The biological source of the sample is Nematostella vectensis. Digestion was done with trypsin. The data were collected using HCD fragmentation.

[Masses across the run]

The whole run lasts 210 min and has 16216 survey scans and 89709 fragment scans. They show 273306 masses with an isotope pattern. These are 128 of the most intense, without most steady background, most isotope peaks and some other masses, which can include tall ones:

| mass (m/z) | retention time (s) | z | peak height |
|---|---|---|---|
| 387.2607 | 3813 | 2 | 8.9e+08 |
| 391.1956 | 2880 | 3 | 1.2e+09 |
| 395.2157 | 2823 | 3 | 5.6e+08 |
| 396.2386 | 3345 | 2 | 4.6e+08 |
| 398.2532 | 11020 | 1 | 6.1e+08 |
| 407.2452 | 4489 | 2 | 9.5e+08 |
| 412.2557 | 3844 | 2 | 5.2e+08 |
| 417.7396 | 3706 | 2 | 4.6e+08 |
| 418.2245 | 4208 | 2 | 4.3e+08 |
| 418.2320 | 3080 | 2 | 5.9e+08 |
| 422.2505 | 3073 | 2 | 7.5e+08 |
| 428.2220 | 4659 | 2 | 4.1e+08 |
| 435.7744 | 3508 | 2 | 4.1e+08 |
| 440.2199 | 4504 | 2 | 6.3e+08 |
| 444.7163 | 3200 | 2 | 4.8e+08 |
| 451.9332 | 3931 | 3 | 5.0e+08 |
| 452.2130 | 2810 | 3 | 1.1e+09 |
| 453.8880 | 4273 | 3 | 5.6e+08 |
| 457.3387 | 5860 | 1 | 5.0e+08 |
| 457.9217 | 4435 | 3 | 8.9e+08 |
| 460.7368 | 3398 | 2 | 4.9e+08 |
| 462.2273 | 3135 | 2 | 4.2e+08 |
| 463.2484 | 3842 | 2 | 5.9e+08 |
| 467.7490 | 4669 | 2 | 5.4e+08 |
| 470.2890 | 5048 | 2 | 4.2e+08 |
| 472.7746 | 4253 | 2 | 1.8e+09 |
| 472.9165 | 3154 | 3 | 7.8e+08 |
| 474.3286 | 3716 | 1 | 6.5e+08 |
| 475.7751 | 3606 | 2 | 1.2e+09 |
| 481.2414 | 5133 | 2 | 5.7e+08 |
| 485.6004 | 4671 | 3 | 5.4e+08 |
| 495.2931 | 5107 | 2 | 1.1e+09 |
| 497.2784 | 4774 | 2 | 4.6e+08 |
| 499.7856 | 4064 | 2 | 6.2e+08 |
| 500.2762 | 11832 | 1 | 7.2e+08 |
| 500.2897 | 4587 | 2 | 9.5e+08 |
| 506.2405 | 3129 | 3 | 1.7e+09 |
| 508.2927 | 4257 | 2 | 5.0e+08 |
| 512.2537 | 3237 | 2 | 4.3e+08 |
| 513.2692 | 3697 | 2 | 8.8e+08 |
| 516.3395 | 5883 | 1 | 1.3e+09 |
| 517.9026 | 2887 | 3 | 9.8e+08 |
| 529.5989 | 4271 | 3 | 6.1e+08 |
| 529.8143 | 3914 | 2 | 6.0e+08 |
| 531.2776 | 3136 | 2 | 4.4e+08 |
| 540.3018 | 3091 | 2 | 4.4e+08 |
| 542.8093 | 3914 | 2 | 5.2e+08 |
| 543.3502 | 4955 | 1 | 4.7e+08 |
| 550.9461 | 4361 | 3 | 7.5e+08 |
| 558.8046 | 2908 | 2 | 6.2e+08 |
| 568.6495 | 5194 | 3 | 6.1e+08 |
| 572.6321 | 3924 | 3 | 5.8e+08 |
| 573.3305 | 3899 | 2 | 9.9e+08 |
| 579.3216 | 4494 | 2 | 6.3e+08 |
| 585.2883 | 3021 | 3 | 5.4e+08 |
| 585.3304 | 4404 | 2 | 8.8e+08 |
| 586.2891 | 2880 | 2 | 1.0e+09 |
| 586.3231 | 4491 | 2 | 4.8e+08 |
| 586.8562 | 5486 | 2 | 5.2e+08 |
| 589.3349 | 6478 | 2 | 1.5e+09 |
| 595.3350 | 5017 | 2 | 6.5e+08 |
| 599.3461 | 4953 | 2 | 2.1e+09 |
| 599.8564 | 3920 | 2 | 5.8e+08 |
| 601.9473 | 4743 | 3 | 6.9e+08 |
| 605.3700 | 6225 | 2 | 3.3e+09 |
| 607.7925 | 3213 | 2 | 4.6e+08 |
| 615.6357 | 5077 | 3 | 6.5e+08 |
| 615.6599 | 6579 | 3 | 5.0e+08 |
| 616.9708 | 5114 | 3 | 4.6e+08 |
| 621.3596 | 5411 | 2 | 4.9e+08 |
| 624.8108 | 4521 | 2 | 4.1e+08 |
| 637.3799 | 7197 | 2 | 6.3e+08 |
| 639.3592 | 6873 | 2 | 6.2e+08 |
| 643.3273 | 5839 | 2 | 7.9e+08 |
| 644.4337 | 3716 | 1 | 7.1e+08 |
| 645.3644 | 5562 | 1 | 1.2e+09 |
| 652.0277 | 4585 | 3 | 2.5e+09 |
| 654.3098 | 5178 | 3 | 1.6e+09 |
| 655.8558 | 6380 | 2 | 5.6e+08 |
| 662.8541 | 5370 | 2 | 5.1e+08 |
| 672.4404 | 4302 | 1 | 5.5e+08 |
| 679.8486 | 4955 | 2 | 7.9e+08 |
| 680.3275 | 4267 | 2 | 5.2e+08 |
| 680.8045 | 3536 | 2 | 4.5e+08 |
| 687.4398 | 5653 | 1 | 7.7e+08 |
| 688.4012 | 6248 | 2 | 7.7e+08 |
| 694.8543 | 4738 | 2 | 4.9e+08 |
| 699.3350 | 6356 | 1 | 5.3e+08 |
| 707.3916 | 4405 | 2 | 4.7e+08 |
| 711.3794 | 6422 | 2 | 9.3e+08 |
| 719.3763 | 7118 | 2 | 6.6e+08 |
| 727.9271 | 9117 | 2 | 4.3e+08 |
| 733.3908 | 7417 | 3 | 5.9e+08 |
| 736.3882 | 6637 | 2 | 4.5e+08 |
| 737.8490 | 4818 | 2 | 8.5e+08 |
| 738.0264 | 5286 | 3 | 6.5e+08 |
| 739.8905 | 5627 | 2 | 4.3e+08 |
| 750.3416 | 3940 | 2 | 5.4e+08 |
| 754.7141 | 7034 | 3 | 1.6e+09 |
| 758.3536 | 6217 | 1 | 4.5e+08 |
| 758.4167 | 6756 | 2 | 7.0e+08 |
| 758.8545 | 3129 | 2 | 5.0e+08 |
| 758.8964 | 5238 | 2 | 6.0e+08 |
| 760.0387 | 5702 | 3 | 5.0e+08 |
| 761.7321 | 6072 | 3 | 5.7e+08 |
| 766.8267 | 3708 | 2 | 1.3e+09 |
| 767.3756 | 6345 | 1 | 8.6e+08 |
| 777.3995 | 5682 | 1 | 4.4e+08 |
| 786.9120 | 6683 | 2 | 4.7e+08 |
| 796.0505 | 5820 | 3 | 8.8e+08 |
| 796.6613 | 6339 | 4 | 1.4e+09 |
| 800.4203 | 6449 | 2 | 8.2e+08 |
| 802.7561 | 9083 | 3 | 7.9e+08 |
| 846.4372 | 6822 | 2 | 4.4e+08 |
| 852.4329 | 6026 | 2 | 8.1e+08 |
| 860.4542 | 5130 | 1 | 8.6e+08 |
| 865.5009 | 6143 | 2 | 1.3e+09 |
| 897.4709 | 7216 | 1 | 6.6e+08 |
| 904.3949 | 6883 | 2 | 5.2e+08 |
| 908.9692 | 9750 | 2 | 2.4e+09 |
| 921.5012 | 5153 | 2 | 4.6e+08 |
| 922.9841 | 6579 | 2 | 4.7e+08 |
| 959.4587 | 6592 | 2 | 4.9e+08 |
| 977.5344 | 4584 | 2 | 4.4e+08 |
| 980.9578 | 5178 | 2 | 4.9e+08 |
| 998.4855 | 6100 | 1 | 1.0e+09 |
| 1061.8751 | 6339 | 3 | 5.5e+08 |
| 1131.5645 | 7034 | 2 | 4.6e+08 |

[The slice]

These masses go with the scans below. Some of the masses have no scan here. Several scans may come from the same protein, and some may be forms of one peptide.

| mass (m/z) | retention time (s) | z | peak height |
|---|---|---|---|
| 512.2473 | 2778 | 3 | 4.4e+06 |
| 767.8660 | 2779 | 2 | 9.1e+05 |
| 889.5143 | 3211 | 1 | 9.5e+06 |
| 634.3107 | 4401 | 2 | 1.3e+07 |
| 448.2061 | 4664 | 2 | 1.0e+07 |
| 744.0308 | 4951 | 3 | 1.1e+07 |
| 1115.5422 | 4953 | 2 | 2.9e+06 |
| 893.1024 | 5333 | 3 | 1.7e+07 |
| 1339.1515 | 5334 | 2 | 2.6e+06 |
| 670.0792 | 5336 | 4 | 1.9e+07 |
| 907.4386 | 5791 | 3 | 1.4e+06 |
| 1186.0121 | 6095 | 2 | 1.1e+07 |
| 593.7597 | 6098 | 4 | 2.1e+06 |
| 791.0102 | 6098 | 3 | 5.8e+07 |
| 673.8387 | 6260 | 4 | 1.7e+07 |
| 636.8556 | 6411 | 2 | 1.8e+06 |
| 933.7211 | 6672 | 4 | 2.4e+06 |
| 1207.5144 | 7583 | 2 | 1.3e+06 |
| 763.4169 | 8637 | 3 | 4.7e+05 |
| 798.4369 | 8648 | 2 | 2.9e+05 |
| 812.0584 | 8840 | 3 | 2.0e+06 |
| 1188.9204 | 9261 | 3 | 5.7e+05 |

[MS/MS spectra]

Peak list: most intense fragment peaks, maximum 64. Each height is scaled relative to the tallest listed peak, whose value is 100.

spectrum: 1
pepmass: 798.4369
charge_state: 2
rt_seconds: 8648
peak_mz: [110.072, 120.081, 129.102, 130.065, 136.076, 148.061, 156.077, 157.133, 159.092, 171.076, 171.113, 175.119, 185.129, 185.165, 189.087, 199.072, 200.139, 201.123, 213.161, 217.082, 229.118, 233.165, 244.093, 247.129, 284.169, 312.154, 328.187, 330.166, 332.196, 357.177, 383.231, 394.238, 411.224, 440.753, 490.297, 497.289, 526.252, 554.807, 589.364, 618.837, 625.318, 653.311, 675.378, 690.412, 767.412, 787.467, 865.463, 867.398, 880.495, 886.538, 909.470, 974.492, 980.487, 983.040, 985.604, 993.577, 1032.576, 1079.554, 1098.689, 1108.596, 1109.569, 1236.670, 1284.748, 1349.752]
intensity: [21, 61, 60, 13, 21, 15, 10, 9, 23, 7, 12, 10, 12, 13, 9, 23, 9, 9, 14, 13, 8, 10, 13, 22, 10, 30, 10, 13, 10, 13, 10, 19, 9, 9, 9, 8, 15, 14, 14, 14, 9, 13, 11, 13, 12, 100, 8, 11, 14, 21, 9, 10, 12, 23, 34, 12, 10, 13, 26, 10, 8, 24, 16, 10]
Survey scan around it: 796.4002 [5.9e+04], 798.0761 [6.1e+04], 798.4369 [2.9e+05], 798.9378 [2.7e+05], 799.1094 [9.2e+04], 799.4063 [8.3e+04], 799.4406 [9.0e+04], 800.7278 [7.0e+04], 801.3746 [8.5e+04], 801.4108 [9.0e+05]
Top hit: KAPPLEMLLDQLVE, probability 0.99
Matched peaks:
148.061: y1
200.139: b2
229.118: y2-H2O
247.129: y2
357.177: int LDQ
394.238: b4
440.753: b8++
490.297: b5-NH3
497.289: b9++
554.807: b10++
618.837: b11++
675.378: b12++
767.412: b7
880.495: b8
993.577: b9
1108.596: b10
1236.670: b11
1349.752: b12

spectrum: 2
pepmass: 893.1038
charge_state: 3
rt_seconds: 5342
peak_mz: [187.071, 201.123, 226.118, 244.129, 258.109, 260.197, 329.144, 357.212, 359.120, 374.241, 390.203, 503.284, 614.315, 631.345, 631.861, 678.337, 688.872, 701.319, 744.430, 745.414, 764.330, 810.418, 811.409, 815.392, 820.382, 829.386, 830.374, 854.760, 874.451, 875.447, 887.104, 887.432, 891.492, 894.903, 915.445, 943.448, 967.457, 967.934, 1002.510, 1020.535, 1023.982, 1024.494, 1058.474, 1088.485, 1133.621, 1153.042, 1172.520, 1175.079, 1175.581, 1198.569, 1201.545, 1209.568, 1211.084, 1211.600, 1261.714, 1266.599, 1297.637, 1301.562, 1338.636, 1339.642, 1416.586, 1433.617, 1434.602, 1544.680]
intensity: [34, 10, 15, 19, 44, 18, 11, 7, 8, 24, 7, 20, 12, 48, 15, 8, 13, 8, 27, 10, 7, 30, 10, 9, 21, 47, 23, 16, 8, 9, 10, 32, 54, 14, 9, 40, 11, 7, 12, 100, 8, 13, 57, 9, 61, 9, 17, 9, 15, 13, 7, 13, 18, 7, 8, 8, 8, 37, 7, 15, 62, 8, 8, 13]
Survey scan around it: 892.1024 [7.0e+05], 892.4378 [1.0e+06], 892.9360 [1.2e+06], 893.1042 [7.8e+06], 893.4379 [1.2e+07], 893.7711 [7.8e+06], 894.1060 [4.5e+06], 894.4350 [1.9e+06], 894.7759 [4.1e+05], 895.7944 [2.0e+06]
Top hit: DAAASEREIDNEDKIEFIQENLK, probability 0.99
Matched peaks:
187.071: b2
244.129: int DK
258.109: b3
260.197: y2
329.144: b4
357.212: y3-NH3
359.120: int DNE
374.241: y3
390.203: int IEF
503.284: y4
614.315: y5-NH3
631.345: y5
688.872: y11++
701.319: b7
744.430: y6
764.330: b14-NH3++
810.418: y13++
820.382: b15-H2O++
829.386: b15++
830.374: b8
854.760: y22+++
887.104: p-H2O+++
887.432: p-NH3+++
891.492: y7
943.448: b9
1020.535: y8
1023.982: b18++
1058.474: b10
1133.621: y9
1172.520: b11
1175.079: y19++
1175.581: y19++ iso1
1209.568: b21++
1261.714: y10
1301.562: b12
1416.586: b13
1544.680: b14

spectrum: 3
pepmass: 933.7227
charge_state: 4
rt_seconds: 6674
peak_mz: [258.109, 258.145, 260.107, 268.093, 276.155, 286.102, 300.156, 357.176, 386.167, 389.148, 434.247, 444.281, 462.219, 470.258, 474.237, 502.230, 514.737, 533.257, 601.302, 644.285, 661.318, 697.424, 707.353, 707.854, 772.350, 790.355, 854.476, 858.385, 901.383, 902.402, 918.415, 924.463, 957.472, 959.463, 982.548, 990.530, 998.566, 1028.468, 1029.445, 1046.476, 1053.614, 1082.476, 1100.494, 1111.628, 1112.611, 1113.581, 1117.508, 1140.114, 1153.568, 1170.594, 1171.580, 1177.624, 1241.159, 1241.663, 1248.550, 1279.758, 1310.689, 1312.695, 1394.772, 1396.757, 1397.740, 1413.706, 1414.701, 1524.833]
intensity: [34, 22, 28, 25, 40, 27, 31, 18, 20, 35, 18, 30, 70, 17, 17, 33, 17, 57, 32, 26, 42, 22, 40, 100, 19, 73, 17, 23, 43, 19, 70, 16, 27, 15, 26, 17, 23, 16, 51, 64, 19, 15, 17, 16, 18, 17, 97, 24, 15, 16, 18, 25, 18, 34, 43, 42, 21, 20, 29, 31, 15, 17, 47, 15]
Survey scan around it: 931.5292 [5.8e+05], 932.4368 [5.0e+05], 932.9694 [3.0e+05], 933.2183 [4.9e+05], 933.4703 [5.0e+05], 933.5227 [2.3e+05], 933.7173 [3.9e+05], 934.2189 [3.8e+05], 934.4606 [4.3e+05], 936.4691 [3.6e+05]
Top hit: AMGELVEQVTIEAKPKPAAIFEQMAQQEQAGEEK isolated at M+3, probability 0.99
Matched peaks:
258.109: int EQ
258.145: y2-H2O
260.107: b3
276.155: y2
300.156: int GEL
357.176: int VEQ
386.167: int QQE
389.148: b4
462.219: y4
470.258: int LVEQ
474.237: a5
502.230: b5
514.737: y9-H2O++
533.257: y5
601.302: b6
644.285: y6-NH3
661.318: y6
772.350: y7-H2O
790.355: y7
901.383: y8-NH3
918.415: y8
957.472: b9
1028.468: y9-H2O
1029.445: y9-NH3
1046.476: y9
1100.494: y10-NH3
1112.611: b21++
1117.508: y10
1170.594: y21-H2O++
1241.159: b23++
1241.663: b23++ iso1
1248.550: y11

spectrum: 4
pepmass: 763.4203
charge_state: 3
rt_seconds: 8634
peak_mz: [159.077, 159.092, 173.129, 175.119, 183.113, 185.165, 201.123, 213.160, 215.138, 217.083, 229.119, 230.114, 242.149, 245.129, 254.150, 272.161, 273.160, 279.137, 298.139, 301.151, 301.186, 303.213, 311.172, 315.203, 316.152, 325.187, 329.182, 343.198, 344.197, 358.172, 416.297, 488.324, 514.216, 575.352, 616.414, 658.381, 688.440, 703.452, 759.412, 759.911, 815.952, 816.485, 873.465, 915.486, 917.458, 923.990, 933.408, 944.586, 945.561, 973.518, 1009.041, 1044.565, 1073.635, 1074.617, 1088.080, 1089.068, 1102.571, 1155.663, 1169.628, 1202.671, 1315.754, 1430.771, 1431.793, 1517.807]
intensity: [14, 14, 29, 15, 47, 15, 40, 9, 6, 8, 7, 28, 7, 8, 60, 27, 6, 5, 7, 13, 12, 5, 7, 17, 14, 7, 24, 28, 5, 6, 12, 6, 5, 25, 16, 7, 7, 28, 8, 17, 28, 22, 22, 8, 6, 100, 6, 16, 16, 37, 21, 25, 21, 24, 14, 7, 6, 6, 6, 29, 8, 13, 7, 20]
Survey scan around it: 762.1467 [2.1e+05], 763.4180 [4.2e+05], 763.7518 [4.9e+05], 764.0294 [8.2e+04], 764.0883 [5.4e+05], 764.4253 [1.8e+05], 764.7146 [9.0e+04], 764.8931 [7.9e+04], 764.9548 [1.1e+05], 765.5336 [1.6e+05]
Top hit: LSAAVTDLSDLEEQLSSILRK, probability 0.99
Matched peaks:
159.077: int SA
173.129: a2
183.113: b2-H2O
201.123: b2
217.083: int TD
229.119: int DL
230.114: int SAA
242.149: int QL
254.150: b3-H2O
272.161: b3
298.139: int VTD-H2O
303.213: y2
311.172: int QLS-H2O
315.203: a4
316.152: int VTD
325.187: b4-H2O
329.182: int QLS
343.198: b4
416.297: y3
616.414: y5
658.381: y11++
703.452: y6
759.412: y13++
815.952: y14++
873.465: y15++
915.486: y16-NH3++
923.990: y16++
944.586: y8
973.518: y17++
1009.041: y18++
1044.565: y19++
1073.635: y9
1088.080: y20++
1202.671: y10
1315.754: y11
1430.771: y12
1517.807: y13

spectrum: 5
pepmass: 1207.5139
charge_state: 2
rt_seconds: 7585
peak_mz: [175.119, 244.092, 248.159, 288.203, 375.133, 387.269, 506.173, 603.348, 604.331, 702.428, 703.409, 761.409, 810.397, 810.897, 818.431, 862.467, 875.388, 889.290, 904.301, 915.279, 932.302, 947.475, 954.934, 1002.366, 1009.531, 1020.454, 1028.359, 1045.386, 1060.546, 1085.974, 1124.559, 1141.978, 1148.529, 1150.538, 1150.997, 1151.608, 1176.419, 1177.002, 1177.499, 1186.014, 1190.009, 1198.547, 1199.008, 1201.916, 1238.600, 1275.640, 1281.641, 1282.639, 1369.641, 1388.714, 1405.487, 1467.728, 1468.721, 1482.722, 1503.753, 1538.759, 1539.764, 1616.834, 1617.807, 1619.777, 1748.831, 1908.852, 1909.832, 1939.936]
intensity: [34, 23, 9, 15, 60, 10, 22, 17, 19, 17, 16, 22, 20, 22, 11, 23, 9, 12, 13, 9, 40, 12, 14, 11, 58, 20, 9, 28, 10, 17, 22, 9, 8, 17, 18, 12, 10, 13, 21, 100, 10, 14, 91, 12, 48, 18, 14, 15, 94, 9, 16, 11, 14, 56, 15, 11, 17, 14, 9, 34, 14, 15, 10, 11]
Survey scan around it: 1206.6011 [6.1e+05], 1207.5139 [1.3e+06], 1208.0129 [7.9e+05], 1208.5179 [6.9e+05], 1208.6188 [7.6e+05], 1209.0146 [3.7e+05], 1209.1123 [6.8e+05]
Top hit: (+43.01)-AEMMC(+57.02)EHLMNDFTGTSEVLR, probability 0.85
Matched peaks:
175.119: y1
244.092: b2
288.203: y2
375.133: b3
387.269: y3
506.173: b4
603.348: y5
761.409: y7
810.397: y14++
810.897: y14++ iso1
862.467: y8
932.302: b7
954.934: y16++
1009.531: y9
1020.454: y17++
1045.386: b8
1085.974: y18++
1124.559: y10
1141.978: y19-NH3++
1176.419: b9
1199.008: p-NH3++
1238.600: y11
1369.641: y12
1405.487: b11
1482.722: y13
1619.777: y14
1748.831: y15
1908.852: y16

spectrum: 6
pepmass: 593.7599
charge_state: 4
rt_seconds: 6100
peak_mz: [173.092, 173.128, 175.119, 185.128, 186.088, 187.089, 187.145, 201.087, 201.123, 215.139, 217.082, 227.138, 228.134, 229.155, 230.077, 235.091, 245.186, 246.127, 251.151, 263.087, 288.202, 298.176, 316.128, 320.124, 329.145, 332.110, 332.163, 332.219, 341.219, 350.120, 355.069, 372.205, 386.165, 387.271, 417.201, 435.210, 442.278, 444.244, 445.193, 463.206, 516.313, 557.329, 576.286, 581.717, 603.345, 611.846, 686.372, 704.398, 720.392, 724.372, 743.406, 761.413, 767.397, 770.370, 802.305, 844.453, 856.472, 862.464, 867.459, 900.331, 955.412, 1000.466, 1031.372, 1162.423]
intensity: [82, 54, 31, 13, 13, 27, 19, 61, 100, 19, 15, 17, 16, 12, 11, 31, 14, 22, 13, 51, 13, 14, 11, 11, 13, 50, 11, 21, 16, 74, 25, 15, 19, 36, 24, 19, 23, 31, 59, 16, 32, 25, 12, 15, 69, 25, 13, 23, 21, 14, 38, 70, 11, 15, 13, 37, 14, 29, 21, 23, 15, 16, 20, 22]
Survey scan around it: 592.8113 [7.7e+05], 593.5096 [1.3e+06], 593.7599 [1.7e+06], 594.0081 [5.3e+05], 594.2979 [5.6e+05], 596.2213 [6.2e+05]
Top hit: AEMMC(+57.02)EHLMNDFTGTSEVLR isolated at M+1, probability 0.85; alternatively AEMMC(+57.02)EHLMN(+0.98)DFTGTSEVLR, probability 0.05
A deamidated peptide is hard to tell from a heavier isotope of the unmodified one.
Matched peaks, assuming the first:
173.092: a2
175.119: y1
201.087: b2
288.202: y2
372.205: y7-H2O++
387.271: y3
516.313: y4
603.345: y5
704.398: y6
743.406: y7-H2O
761.413: y7
844.453: y8-H2O
862.464: y8

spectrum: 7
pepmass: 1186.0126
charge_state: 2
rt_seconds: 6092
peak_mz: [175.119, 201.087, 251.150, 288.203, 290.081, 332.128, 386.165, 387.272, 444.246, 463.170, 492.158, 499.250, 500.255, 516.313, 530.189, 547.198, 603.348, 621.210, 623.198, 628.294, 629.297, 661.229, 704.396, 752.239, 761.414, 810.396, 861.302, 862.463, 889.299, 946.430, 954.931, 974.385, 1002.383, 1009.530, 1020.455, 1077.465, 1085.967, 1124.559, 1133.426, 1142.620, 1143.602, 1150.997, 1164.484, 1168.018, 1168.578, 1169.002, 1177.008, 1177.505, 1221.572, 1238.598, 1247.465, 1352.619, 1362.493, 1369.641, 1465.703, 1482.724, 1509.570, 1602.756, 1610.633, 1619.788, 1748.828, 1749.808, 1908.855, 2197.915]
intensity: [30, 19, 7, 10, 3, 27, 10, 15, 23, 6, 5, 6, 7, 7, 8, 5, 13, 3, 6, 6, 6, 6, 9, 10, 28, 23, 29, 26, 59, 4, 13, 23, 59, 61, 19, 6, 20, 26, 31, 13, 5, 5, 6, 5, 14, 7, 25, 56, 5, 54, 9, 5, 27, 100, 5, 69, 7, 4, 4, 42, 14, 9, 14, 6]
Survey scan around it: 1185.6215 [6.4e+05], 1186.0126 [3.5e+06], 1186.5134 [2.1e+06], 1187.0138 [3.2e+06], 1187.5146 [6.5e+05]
Relative to scan 5, this peptide measures about 43.00 Da lighter. Shared peaks include scan 5's y13, y14, y14++, y15, y16, y16++, y17++ and y18++. Moved by the same mass: scan 5's b2 to 201.087, b3 to 332.128, b4 to 463.170, b7 to 889.299, b8 to 1002.383.
Top hit: AEMMC(+57.02)EHLMNDFTGTSEVLR, probability 0.99
Matched peaks:
175.119: y1
201.087: b2
251.150: int HL
288.203: y2
290.081: int C(+57.02)E
332.128: b3
387.272: y3
463.170: b4
516.313: y4
603.348: y5
623.198: b5
704.396: y6
752.239: b6
761.414: y7
810.396: y14++
861.302: a7
862.463: y8
889.299: b7
954.931: y16++
974.385: a8
1002.383: b8
1009.530: y9
1020.455: y17++
1077.465: y18-NH3++
1085.967: y18++
1124.559: y10
1133.426: b9
1177.008: p-H2O++
1177.505: p-NH3++
1221.572: y11-NH3
1238.598: y11
1247.465: b10
1352.619: y12-NH3
1362.493: b11
1369.641: y12
1465.703: y13-NH3
1482.724: y13
1509.570: b12
1602.756: y14-NH3
1619.788: y14
1748.828: y15
1908.855: y16

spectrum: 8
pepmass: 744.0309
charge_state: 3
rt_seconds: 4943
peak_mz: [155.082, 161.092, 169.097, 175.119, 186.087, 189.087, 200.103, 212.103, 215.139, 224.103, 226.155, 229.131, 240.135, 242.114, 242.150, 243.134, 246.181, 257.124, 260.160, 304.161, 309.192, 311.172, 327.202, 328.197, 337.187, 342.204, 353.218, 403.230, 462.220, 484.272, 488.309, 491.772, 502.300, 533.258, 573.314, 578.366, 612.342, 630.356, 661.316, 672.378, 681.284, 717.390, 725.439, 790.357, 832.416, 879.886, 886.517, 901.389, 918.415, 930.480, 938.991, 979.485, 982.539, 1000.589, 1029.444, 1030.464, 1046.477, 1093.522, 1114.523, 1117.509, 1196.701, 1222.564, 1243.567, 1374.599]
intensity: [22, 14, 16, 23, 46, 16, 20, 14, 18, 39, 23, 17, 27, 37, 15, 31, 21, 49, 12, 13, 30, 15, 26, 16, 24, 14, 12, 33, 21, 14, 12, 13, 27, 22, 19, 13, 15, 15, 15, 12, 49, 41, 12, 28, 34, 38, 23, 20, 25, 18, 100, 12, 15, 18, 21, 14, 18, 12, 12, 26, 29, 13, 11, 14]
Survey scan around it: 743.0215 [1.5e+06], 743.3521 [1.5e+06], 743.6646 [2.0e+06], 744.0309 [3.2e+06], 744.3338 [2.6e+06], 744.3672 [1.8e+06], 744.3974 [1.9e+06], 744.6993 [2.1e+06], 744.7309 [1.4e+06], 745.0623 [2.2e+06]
Top hit: PKPAAIFEQMAQQEQAGEEK, probability 0.99
Matched peaks:
226.155: b2
462.220: y4
491.772: b9++
533.258: y5
578.366: b6
661.316: y6
725.439: b7
790.357: y7
901.389: y8-NH3
918.415: y8
982.539: b9
1029.444: y9-NH3
1046.477: y9
1117.509: y10

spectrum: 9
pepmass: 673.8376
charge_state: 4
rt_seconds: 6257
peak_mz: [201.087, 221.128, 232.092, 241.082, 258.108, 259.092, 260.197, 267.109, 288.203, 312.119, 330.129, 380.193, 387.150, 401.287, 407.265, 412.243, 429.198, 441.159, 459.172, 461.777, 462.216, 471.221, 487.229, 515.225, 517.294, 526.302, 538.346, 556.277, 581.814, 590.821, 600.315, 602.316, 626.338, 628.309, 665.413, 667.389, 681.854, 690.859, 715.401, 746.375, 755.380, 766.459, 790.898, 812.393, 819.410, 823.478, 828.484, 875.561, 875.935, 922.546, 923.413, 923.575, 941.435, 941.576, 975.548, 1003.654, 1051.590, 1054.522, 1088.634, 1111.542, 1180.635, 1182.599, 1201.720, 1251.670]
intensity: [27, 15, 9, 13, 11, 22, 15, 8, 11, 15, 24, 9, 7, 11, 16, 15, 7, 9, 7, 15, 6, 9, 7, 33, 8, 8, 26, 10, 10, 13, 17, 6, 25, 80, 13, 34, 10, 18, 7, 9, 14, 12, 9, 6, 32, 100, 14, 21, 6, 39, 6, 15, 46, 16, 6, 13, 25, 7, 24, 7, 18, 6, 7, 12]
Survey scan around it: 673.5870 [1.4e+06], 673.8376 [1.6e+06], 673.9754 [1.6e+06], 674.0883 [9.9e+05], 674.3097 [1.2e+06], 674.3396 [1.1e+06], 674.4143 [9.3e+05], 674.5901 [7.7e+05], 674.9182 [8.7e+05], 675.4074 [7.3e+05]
Top hit: TFEHIPSEIGAEEAEEVGVEHLLR isolated at M+1, probability 0.90
Matched peaks:
201.087: int AE
221.128: a2
241.082: int EE-H2O
258.108: int GAE
259.092: int EE
267.109: int EH
288.203: y2
312.119: int AEE-H2O
330.129: int AEE
380.193: int EHI
387.150: int GAEE
401.287: y3
412.243: y7++
429.198: int AEEV
459.172: int EEAE
461.777: y8++
462.216: b8-H2O++
471.221: b8++
487.229: a4
515.225: b4
517.294: y9-H2O++
526.302: y9++
538.346: y4
556.277: b10++
581.814: y10-H2O++
590.821: y10++
600.315: a5
626.338: y11++
628.309: b5
667.389: y5
681.854: y12-H2O++
690.859: y12++
746.375: y13-H2O++
755.380: y13++
766.459: y6
790.898: y14++
812.393: b7
819.410: y15++
823.478: y7
922.546: y8
941.435: b8
1051.590: y9
1054.522: b9
1111.542: b10
1180.635: y10
1251.670: y11
Apparently also in the isolation window: SGSLKEILIFIK, charge 2, m/z 674.42; its peaks: b3 232.092, y2 260.197, y3 407.265, b6 602.316, b7 715.401, b8 828.484, y7 875.561, y8 1003.654, b10 1088.634, b11 1201.720

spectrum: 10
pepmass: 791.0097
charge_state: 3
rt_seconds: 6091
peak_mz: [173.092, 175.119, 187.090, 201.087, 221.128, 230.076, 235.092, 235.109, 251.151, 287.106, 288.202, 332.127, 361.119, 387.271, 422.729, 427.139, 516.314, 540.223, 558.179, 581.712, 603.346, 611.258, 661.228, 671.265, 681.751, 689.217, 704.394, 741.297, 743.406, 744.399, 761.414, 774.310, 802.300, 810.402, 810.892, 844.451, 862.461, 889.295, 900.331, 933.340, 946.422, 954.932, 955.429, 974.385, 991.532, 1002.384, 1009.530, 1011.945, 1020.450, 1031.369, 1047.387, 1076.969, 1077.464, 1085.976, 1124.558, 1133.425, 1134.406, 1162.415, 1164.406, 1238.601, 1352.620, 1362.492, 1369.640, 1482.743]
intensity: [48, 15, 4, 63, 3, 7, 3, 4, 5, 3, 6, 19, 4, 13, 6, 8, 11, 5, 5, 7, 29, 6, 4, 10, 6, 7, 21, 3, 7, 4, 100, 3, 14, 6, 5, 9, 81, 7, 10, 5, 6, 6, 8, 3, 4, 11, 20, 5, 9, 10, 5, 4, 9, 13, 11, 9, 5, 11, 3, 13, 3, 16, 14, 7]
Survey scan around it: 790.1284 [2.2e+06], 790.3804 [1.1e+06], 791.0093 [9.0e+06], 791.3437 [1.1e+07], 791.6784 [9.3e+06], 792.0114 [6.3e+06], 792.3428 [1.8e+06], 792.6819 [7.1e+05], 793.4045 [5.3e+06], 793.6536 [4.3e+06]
Same neutral mass as scan 7, at another charge and at about the same time. Recurring here: scan 7's y9, y10, y11, y12, y14++, y16++, y17++ and y18++.
Top hit: AEMMC(+57.02)EHLMNDFTGTSEVLR, probability 0.99
Matched peaks:
173.092: a2
175.119: y1
201.087: b2
230.076: int ND
251.151: int HL
288.202: y2
332.127: b3
361.119: int MND
387.271: y3
422.729: y8-H2O++
427.139: int C(+57.02)EH
516.314: y4
540.223: int C(+57.02)EHL
558.179: int MC(+57.02)EH
603.346: y5
681.751: b11++
704.394: y6
743.406: y7-H2O
761.414: y7
810.402: y14++
844.451: y8-H2O
862.461: y8
889.295: b7
946.422: y16-NH3++
954.932: y16++
955.429: y16++ iso1
974.385: a8
1002.384: b8
1009.530: y9
1011.945: y17-NH3++
1020.450: y17++
1076.969: y18-H2O++
1077.464: y18-NH3++
1085.976: y18++
1124.558: y10
1133.425: b9
1238.601: y11
1352.620: y12-NH3
1362.492: b11
1369.640: y12

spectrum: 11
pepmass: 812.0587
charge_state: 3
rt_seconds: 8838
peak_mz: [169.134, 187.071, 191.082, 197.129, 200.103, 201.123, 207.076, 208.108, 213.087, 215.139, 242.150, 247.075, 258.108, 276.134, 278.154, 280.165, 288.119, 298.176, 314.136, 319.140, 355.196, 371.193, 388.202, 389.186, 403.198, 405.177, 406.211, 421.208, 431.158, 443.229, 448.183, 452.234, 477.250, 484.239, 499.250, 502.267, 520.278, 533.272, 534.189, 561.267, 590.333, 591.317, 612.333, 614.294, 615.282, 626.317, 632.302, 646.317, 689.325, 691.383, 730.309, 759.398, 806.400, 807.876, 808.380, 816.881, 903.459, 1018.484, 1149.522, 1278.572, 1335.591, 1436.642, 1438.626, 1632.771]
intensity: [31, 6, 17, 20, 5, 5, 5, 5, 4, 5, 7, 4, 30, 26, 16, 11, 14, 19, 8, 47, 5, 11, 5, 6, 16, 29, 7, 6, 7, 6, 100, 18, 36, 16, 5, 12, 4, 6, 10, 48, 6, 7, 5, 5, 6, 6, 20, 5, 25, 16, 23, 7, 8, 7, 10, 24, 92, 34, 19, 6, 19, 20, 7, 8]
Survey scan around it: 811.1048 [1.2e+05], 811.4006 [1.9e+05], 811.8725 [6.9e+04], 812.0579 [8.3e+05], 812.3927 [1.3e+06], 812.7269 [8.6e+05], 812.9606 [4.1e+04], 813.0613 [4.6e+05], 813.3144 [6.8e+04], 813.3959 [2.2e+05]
Top hit: no reliable match

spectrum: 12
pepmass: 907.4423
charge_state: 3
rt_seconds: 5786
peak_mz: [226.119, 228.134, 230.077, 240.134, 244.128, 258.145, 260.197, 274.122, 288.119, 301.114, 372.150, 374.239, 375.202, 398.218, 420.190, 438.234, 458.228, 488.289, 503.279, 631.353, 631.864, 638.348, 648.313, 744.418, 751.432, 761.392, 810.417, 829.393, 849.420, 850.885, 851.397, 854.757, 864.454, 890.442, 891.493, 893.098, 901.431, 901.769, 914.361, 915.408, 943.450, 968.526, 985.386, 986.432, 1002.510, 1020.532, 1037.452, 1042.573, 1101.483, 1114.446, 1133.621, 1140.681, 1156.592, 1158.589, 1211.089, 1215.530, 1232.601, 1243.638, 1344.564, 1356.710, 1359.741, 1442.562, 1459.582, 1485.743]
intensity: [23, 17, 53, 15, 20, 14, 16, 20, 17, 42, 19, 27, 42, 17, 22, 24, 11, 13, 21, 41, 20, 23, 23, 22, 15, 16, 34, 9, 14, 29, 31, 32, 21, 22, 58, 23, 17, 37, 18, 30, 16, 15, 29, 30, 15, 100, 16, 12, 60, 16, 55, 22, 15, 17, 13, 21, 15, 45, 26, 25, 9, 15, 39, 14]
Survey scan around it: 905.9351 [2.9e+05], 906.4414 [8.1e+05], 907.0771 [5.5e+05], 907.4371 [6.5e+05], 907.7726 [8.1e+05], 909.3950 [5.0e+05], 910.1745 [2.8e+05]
Relative to scan 2, the neutral mass is about 43.02 Da heavier. The peaks in common include that scan's y3, y4, y6, y7, y8, y9, y13++ and y22+++. Moved by the same mass: scan 2's b4 to 372.150, b10 to 1101.483, b11 to 1215.530, b12 to 1344.564, b13 to 1459.582.
Top hit: (+43.01)-DAAASEREIDNEDKIEFIQENLK, probability 0.70
Matched peaks:
228.134: int NL
230.077: b2
244.128: int DK
260.197: y2
288.119: int ASE
301.114: b3
372.150: b4
374.239: y3
503.279: y4
744.418: y6
810.417: y13++
850.885: b15++
854.757: y22+++
891.493: y7
901.431: p-H2O+++
901.769: p-NH3+++
915.408: b16++
1020.532: y8
1101.483: b10
1133.621: y9
1215.530: b11
1344.564: b12
1442.562: b13-NH3
1459.582: b13

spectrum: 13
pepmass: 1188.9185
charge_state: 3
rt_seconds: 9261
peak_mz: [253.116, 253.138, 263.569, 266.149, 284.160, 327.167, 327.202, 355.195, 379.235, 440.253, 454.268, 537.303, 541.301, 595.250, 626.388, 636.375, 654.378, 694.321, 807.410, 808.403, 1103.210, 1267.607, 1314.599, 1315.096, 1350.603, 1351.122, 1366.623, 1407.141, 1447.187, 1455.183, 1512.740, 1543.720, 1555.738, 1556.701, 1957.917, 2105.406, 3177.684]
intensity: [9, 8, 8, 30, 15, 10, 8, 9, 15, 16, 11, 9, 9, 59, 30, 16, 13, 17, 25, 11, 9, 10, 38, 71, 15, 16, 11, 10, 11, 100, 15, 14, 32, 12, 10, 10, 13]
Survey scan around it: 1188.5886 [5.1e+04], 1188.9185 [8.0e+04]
Top hit: SGLPVSLPIAPEASGDDGKEVFESLMEIVSSNC(+57.02)K isolated at M+2, probability 0.90
Matched peaks:
266.149: int PVS-H2O
284.160: int PVS
327.202: a4
355.195: b4
379.235: int PIAP
454.268: b5
541.301: b6
595.250: y5
636.375: b7-H2O
694.321: y6
807.410: y7
1267.607: y11
1314.599: y24++
1315.096: y24++ iso1
1455.183: y27++
1543.720: y13

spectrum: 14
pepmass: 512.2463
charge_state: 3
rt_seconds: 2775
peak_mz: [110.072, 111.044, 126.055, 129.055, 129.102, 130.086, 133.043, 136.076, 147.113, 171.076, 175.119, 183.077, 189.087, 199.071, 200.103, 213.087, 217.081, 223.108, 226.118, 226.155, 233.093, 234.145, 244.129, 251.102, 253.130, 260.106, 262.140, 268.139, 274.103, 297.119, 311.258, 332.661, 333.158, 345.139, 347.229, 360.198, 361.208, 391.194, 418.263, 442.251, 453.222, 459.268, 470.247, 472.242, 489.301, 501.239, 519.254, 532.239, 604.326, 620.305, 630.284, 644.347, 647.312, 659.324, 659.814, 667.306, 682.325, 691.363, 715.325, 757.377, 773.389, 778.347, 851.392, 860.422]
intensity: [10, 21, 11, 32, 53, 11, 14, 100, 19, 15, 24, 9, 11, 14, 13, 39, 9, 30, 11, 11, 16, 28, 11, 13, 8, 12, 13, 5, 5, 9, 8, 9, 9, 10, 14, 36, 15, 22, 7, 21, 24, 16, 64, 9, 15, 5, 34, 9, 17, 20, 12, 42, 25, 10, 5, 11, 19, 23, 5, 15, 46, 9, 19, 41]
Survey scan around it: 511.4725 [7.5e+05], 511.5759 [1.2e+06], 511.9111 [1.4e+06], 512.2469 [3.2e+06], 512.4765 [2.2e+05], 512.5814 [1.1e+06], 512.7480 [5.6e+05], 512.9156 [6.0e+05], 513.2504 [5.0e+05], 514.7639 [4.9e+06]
Top hit: ESPKQDTQMQVDK isolated at M+1, probability 0.90
Matched peaks:
129.102: y1-H2O
130.086: y1-NH3
147.113: y1
189.087: a2
199.071: b2-H2O
217.081: b2
244.129: y2-H2O
262.140: y2
361.208: y3
472.242: y4-NH3
620.305: y5
659.324: y11++
667.306: b6-H2O

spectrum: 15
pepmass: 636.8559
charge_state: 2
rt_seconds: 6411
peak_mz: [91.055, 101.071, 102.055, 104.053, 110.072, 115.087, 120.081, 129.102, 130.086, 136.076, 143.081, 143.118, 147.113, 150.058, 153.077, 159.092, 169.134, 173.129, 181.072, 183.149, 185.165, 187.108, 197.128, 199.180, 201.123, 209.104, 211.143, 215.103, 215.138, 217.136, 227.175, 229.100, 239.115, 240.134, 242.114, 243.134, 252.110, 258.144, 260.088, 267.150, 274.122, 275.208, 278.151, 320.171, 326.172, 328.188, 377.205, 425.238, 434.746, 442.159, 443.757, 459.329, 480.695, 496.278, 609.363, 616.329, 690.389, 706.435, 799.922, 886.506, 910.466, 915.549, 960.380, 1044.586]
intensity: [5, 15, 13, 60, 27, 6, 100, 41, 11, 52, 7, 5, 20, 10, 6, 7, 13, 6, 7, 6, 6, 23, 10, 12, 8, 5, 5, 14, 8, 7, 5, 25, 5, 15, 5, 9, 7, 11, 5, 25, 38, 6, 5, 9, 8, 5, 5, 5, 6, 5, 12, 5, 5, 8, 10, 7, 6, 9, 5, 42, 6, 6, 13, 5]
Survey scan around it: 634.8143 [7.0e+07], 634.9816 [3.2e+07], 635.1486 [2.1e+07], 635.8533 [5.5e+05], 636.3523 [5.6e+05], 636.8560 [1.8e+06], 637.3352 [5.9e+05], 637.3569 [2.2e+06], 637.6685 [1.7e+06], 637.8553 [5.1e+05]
Top hit: AAMLPVEVALMK, probability 0.99
Matched peaks:
102.055: imm E
104.053: imm M
115.087: a2
129.102: y1-H2O
130.086: y1-NH3
143.081: b2
147.113: y1
274.122: b3
278.151: y2
326.172: int PVE
328.188: int VEV
425.238: int PVEV
443.757: y8++
496.278: int PVEVA
609.363: int PVEVAL
690.389: y6
886.506: y8

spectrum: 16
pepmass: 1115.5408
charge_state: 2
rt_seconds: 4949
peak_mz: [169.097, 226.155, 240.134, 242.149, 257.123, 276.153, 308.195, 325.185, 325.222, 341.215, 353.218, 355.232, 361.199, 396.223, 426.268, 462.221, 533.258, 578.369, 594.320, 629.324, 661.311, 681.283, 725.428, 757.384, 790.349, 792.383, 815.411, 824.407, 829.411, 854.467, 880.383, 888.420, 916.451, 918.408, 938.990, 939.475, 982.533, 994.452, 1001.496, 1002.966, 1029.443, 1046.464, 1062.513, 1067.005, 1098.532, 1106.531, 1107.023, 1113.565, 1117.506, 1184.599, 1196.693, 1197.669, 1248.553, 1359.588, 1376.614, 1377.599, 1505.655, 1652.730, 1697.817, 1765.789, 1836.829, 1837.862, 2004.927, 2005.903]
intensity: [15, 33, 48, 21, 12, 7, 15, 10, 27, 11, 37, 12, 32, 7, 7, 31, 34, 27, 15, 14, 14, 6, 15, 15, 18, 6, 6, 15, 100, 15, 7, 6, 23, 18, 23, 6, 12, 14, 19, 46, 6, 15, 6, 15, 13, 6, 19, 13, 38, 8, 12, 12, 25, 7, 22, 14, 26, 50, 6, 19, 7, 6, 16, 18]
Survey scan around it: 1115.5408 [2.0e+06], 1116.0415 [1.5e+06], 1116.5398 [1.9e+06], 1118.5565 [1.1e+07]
Same neutral mass as scan 8, in a different charge state and at about the same time. The peaks in common include scan 8's b9, y4, y5, y6, y7, y8, y9 and y10.
Top hit: PKPAAIFEQMAQQEQAGEEK, probability 0.99
Matched peaks:
169.097: int PA
226.155: b2
240.134: int PAA
257.123: int QQ
276.153: y2
353.218: int PAAI
462.221: y4
533.258: y5
578.369: b6
629.324: int PAAIFE
661.311: y6
725.428: b7
790.349: y7
854.467: b8
918.408: y8
982.533: b9
994.452: y18-NH3++
1002.966: y18++
1029.443: y9-NH3
1046.464: y9
1067.005: y19++
1106.531: p-H2O++
1107.023: p-NH3++
1113.565: b10
1117.506: y10
1184.599: b11
1248.553: y11
1359.588: y12-NH3
1376.614: y12
1505.655: y13
1652.730: y14
1697.817: b15
1765.789: y15
1836.829: y16
2004.927: y18

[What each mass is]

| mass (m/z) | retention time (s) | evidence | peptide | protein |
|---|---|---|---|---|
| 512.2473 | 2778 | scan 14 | ESPKQDTQMQVDK isolated at M+1 | C2 domain-containing protein (A7S4P7) |
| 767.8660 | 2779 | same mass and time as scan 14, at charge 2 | ESPKQDTQMQVDK isolated at M+1 | C2 domain-containing protein (A7S4P7) |
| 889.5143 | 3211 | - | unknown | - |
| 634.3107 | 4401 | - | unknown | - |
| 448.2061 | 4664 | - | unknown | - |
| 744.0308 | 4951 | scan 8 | PKPAAIFEQMAQQEQAGEEK | Tropomyosin (A7SC63) |
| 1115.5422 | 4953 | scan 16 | PKPAAIFEQMAQQEQAGEEK | Tropomyosin (A7SC63) |
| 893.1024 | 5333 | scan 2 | DAAASEREIDNEDKIEFIQENLK | Tropomyosin (A7SC63) |
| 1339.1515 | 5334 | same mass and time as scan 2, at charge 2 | DAAASEREIDNEDKIEFIQENLK | Tropomyosin (A7SC63) |
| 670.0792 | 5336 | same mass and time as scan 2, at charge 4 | DAAASEREIDNEDKIEFIQENLK | Tropomyosin (A7SC63) |
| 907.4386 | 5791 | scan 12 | (+43.01)-DAAASEREIDNEDKIEFIQENLK (uncertain) | Tropomyosin (A7SC63), if the peptide is right |
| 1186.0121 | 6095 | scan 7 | AEMMC(+57.02)EHLMNDFTGTSEVLR | Tropomyosin (A7SC63) |
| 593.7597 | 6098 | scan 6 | AEMMC(+57.02)EHLMNDFTGTSEVLR isolated at M+1 | Tropomyosin (A7SC63) |
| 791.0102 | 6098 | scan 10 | AEMMC(+57.02)EHLMNDFTGTSEVLR | Tropomyosin (A7SC63) |
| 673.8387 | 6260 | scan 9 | TFEHIPSEIGAEEAEEVGVEHLLR isolated at M+1 | 26S proteasome non-ATPase regulatory subunit 7 (A7RRK5) |
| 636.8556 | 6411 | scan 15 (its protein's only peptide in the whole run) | AAMLPVEVALMK | Ion transport domain-containing protein (A7SB72) (rests on one peptide) |
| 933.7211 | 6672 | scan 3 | AMGELVEQVTIEAKPKPAAIFEQMAQQEQAGEEK isolated at M+3 | Tropomyosin (A7SC63) |
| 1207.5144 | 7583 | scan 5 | (+43.01)-AEMMC(+57.02)EHLMNDFTGTSEVLR | Tropomyosin (A7SC63) |
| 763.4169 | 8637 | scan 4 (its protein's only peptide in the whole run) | LSAAVTDLSDLEEQLSSILRK | PH domain-containing protein (A7RQF1) (rests on one peptide) |
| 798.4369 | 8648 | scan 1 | KAPPLEMLLDQLVE | Tropomyosin (A7SC63) |
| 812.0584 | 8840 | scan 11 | unknown | - |
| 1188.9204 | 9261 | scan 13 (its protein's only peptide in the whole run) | SGLPVSLPIAPEASGDDGKEVFESLMEIVSSNC(+57.02)K isolated at M+2 | PH domain-containing protein (A7RQF1) (rests on one peptide) |

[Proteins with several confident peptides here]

- Scans 1, 2, 3, 5, 6, 7, 8, 10 and 16: 5 peptides of Tropomyosin (NEMVEDRAFT_v1g210012, A7SC63). These scans cover residues 150-169, 175-197, 209-222 and 240-273 of its 281 residues. Scan 12 may belong here too.
- Scans 4 and 13: 2 peptides of PH domain-containing protein (NEMVEDRAFT_v1g200567, A7RQF1). These scans cover residues 88-121 and 173-193 of its 824 residues.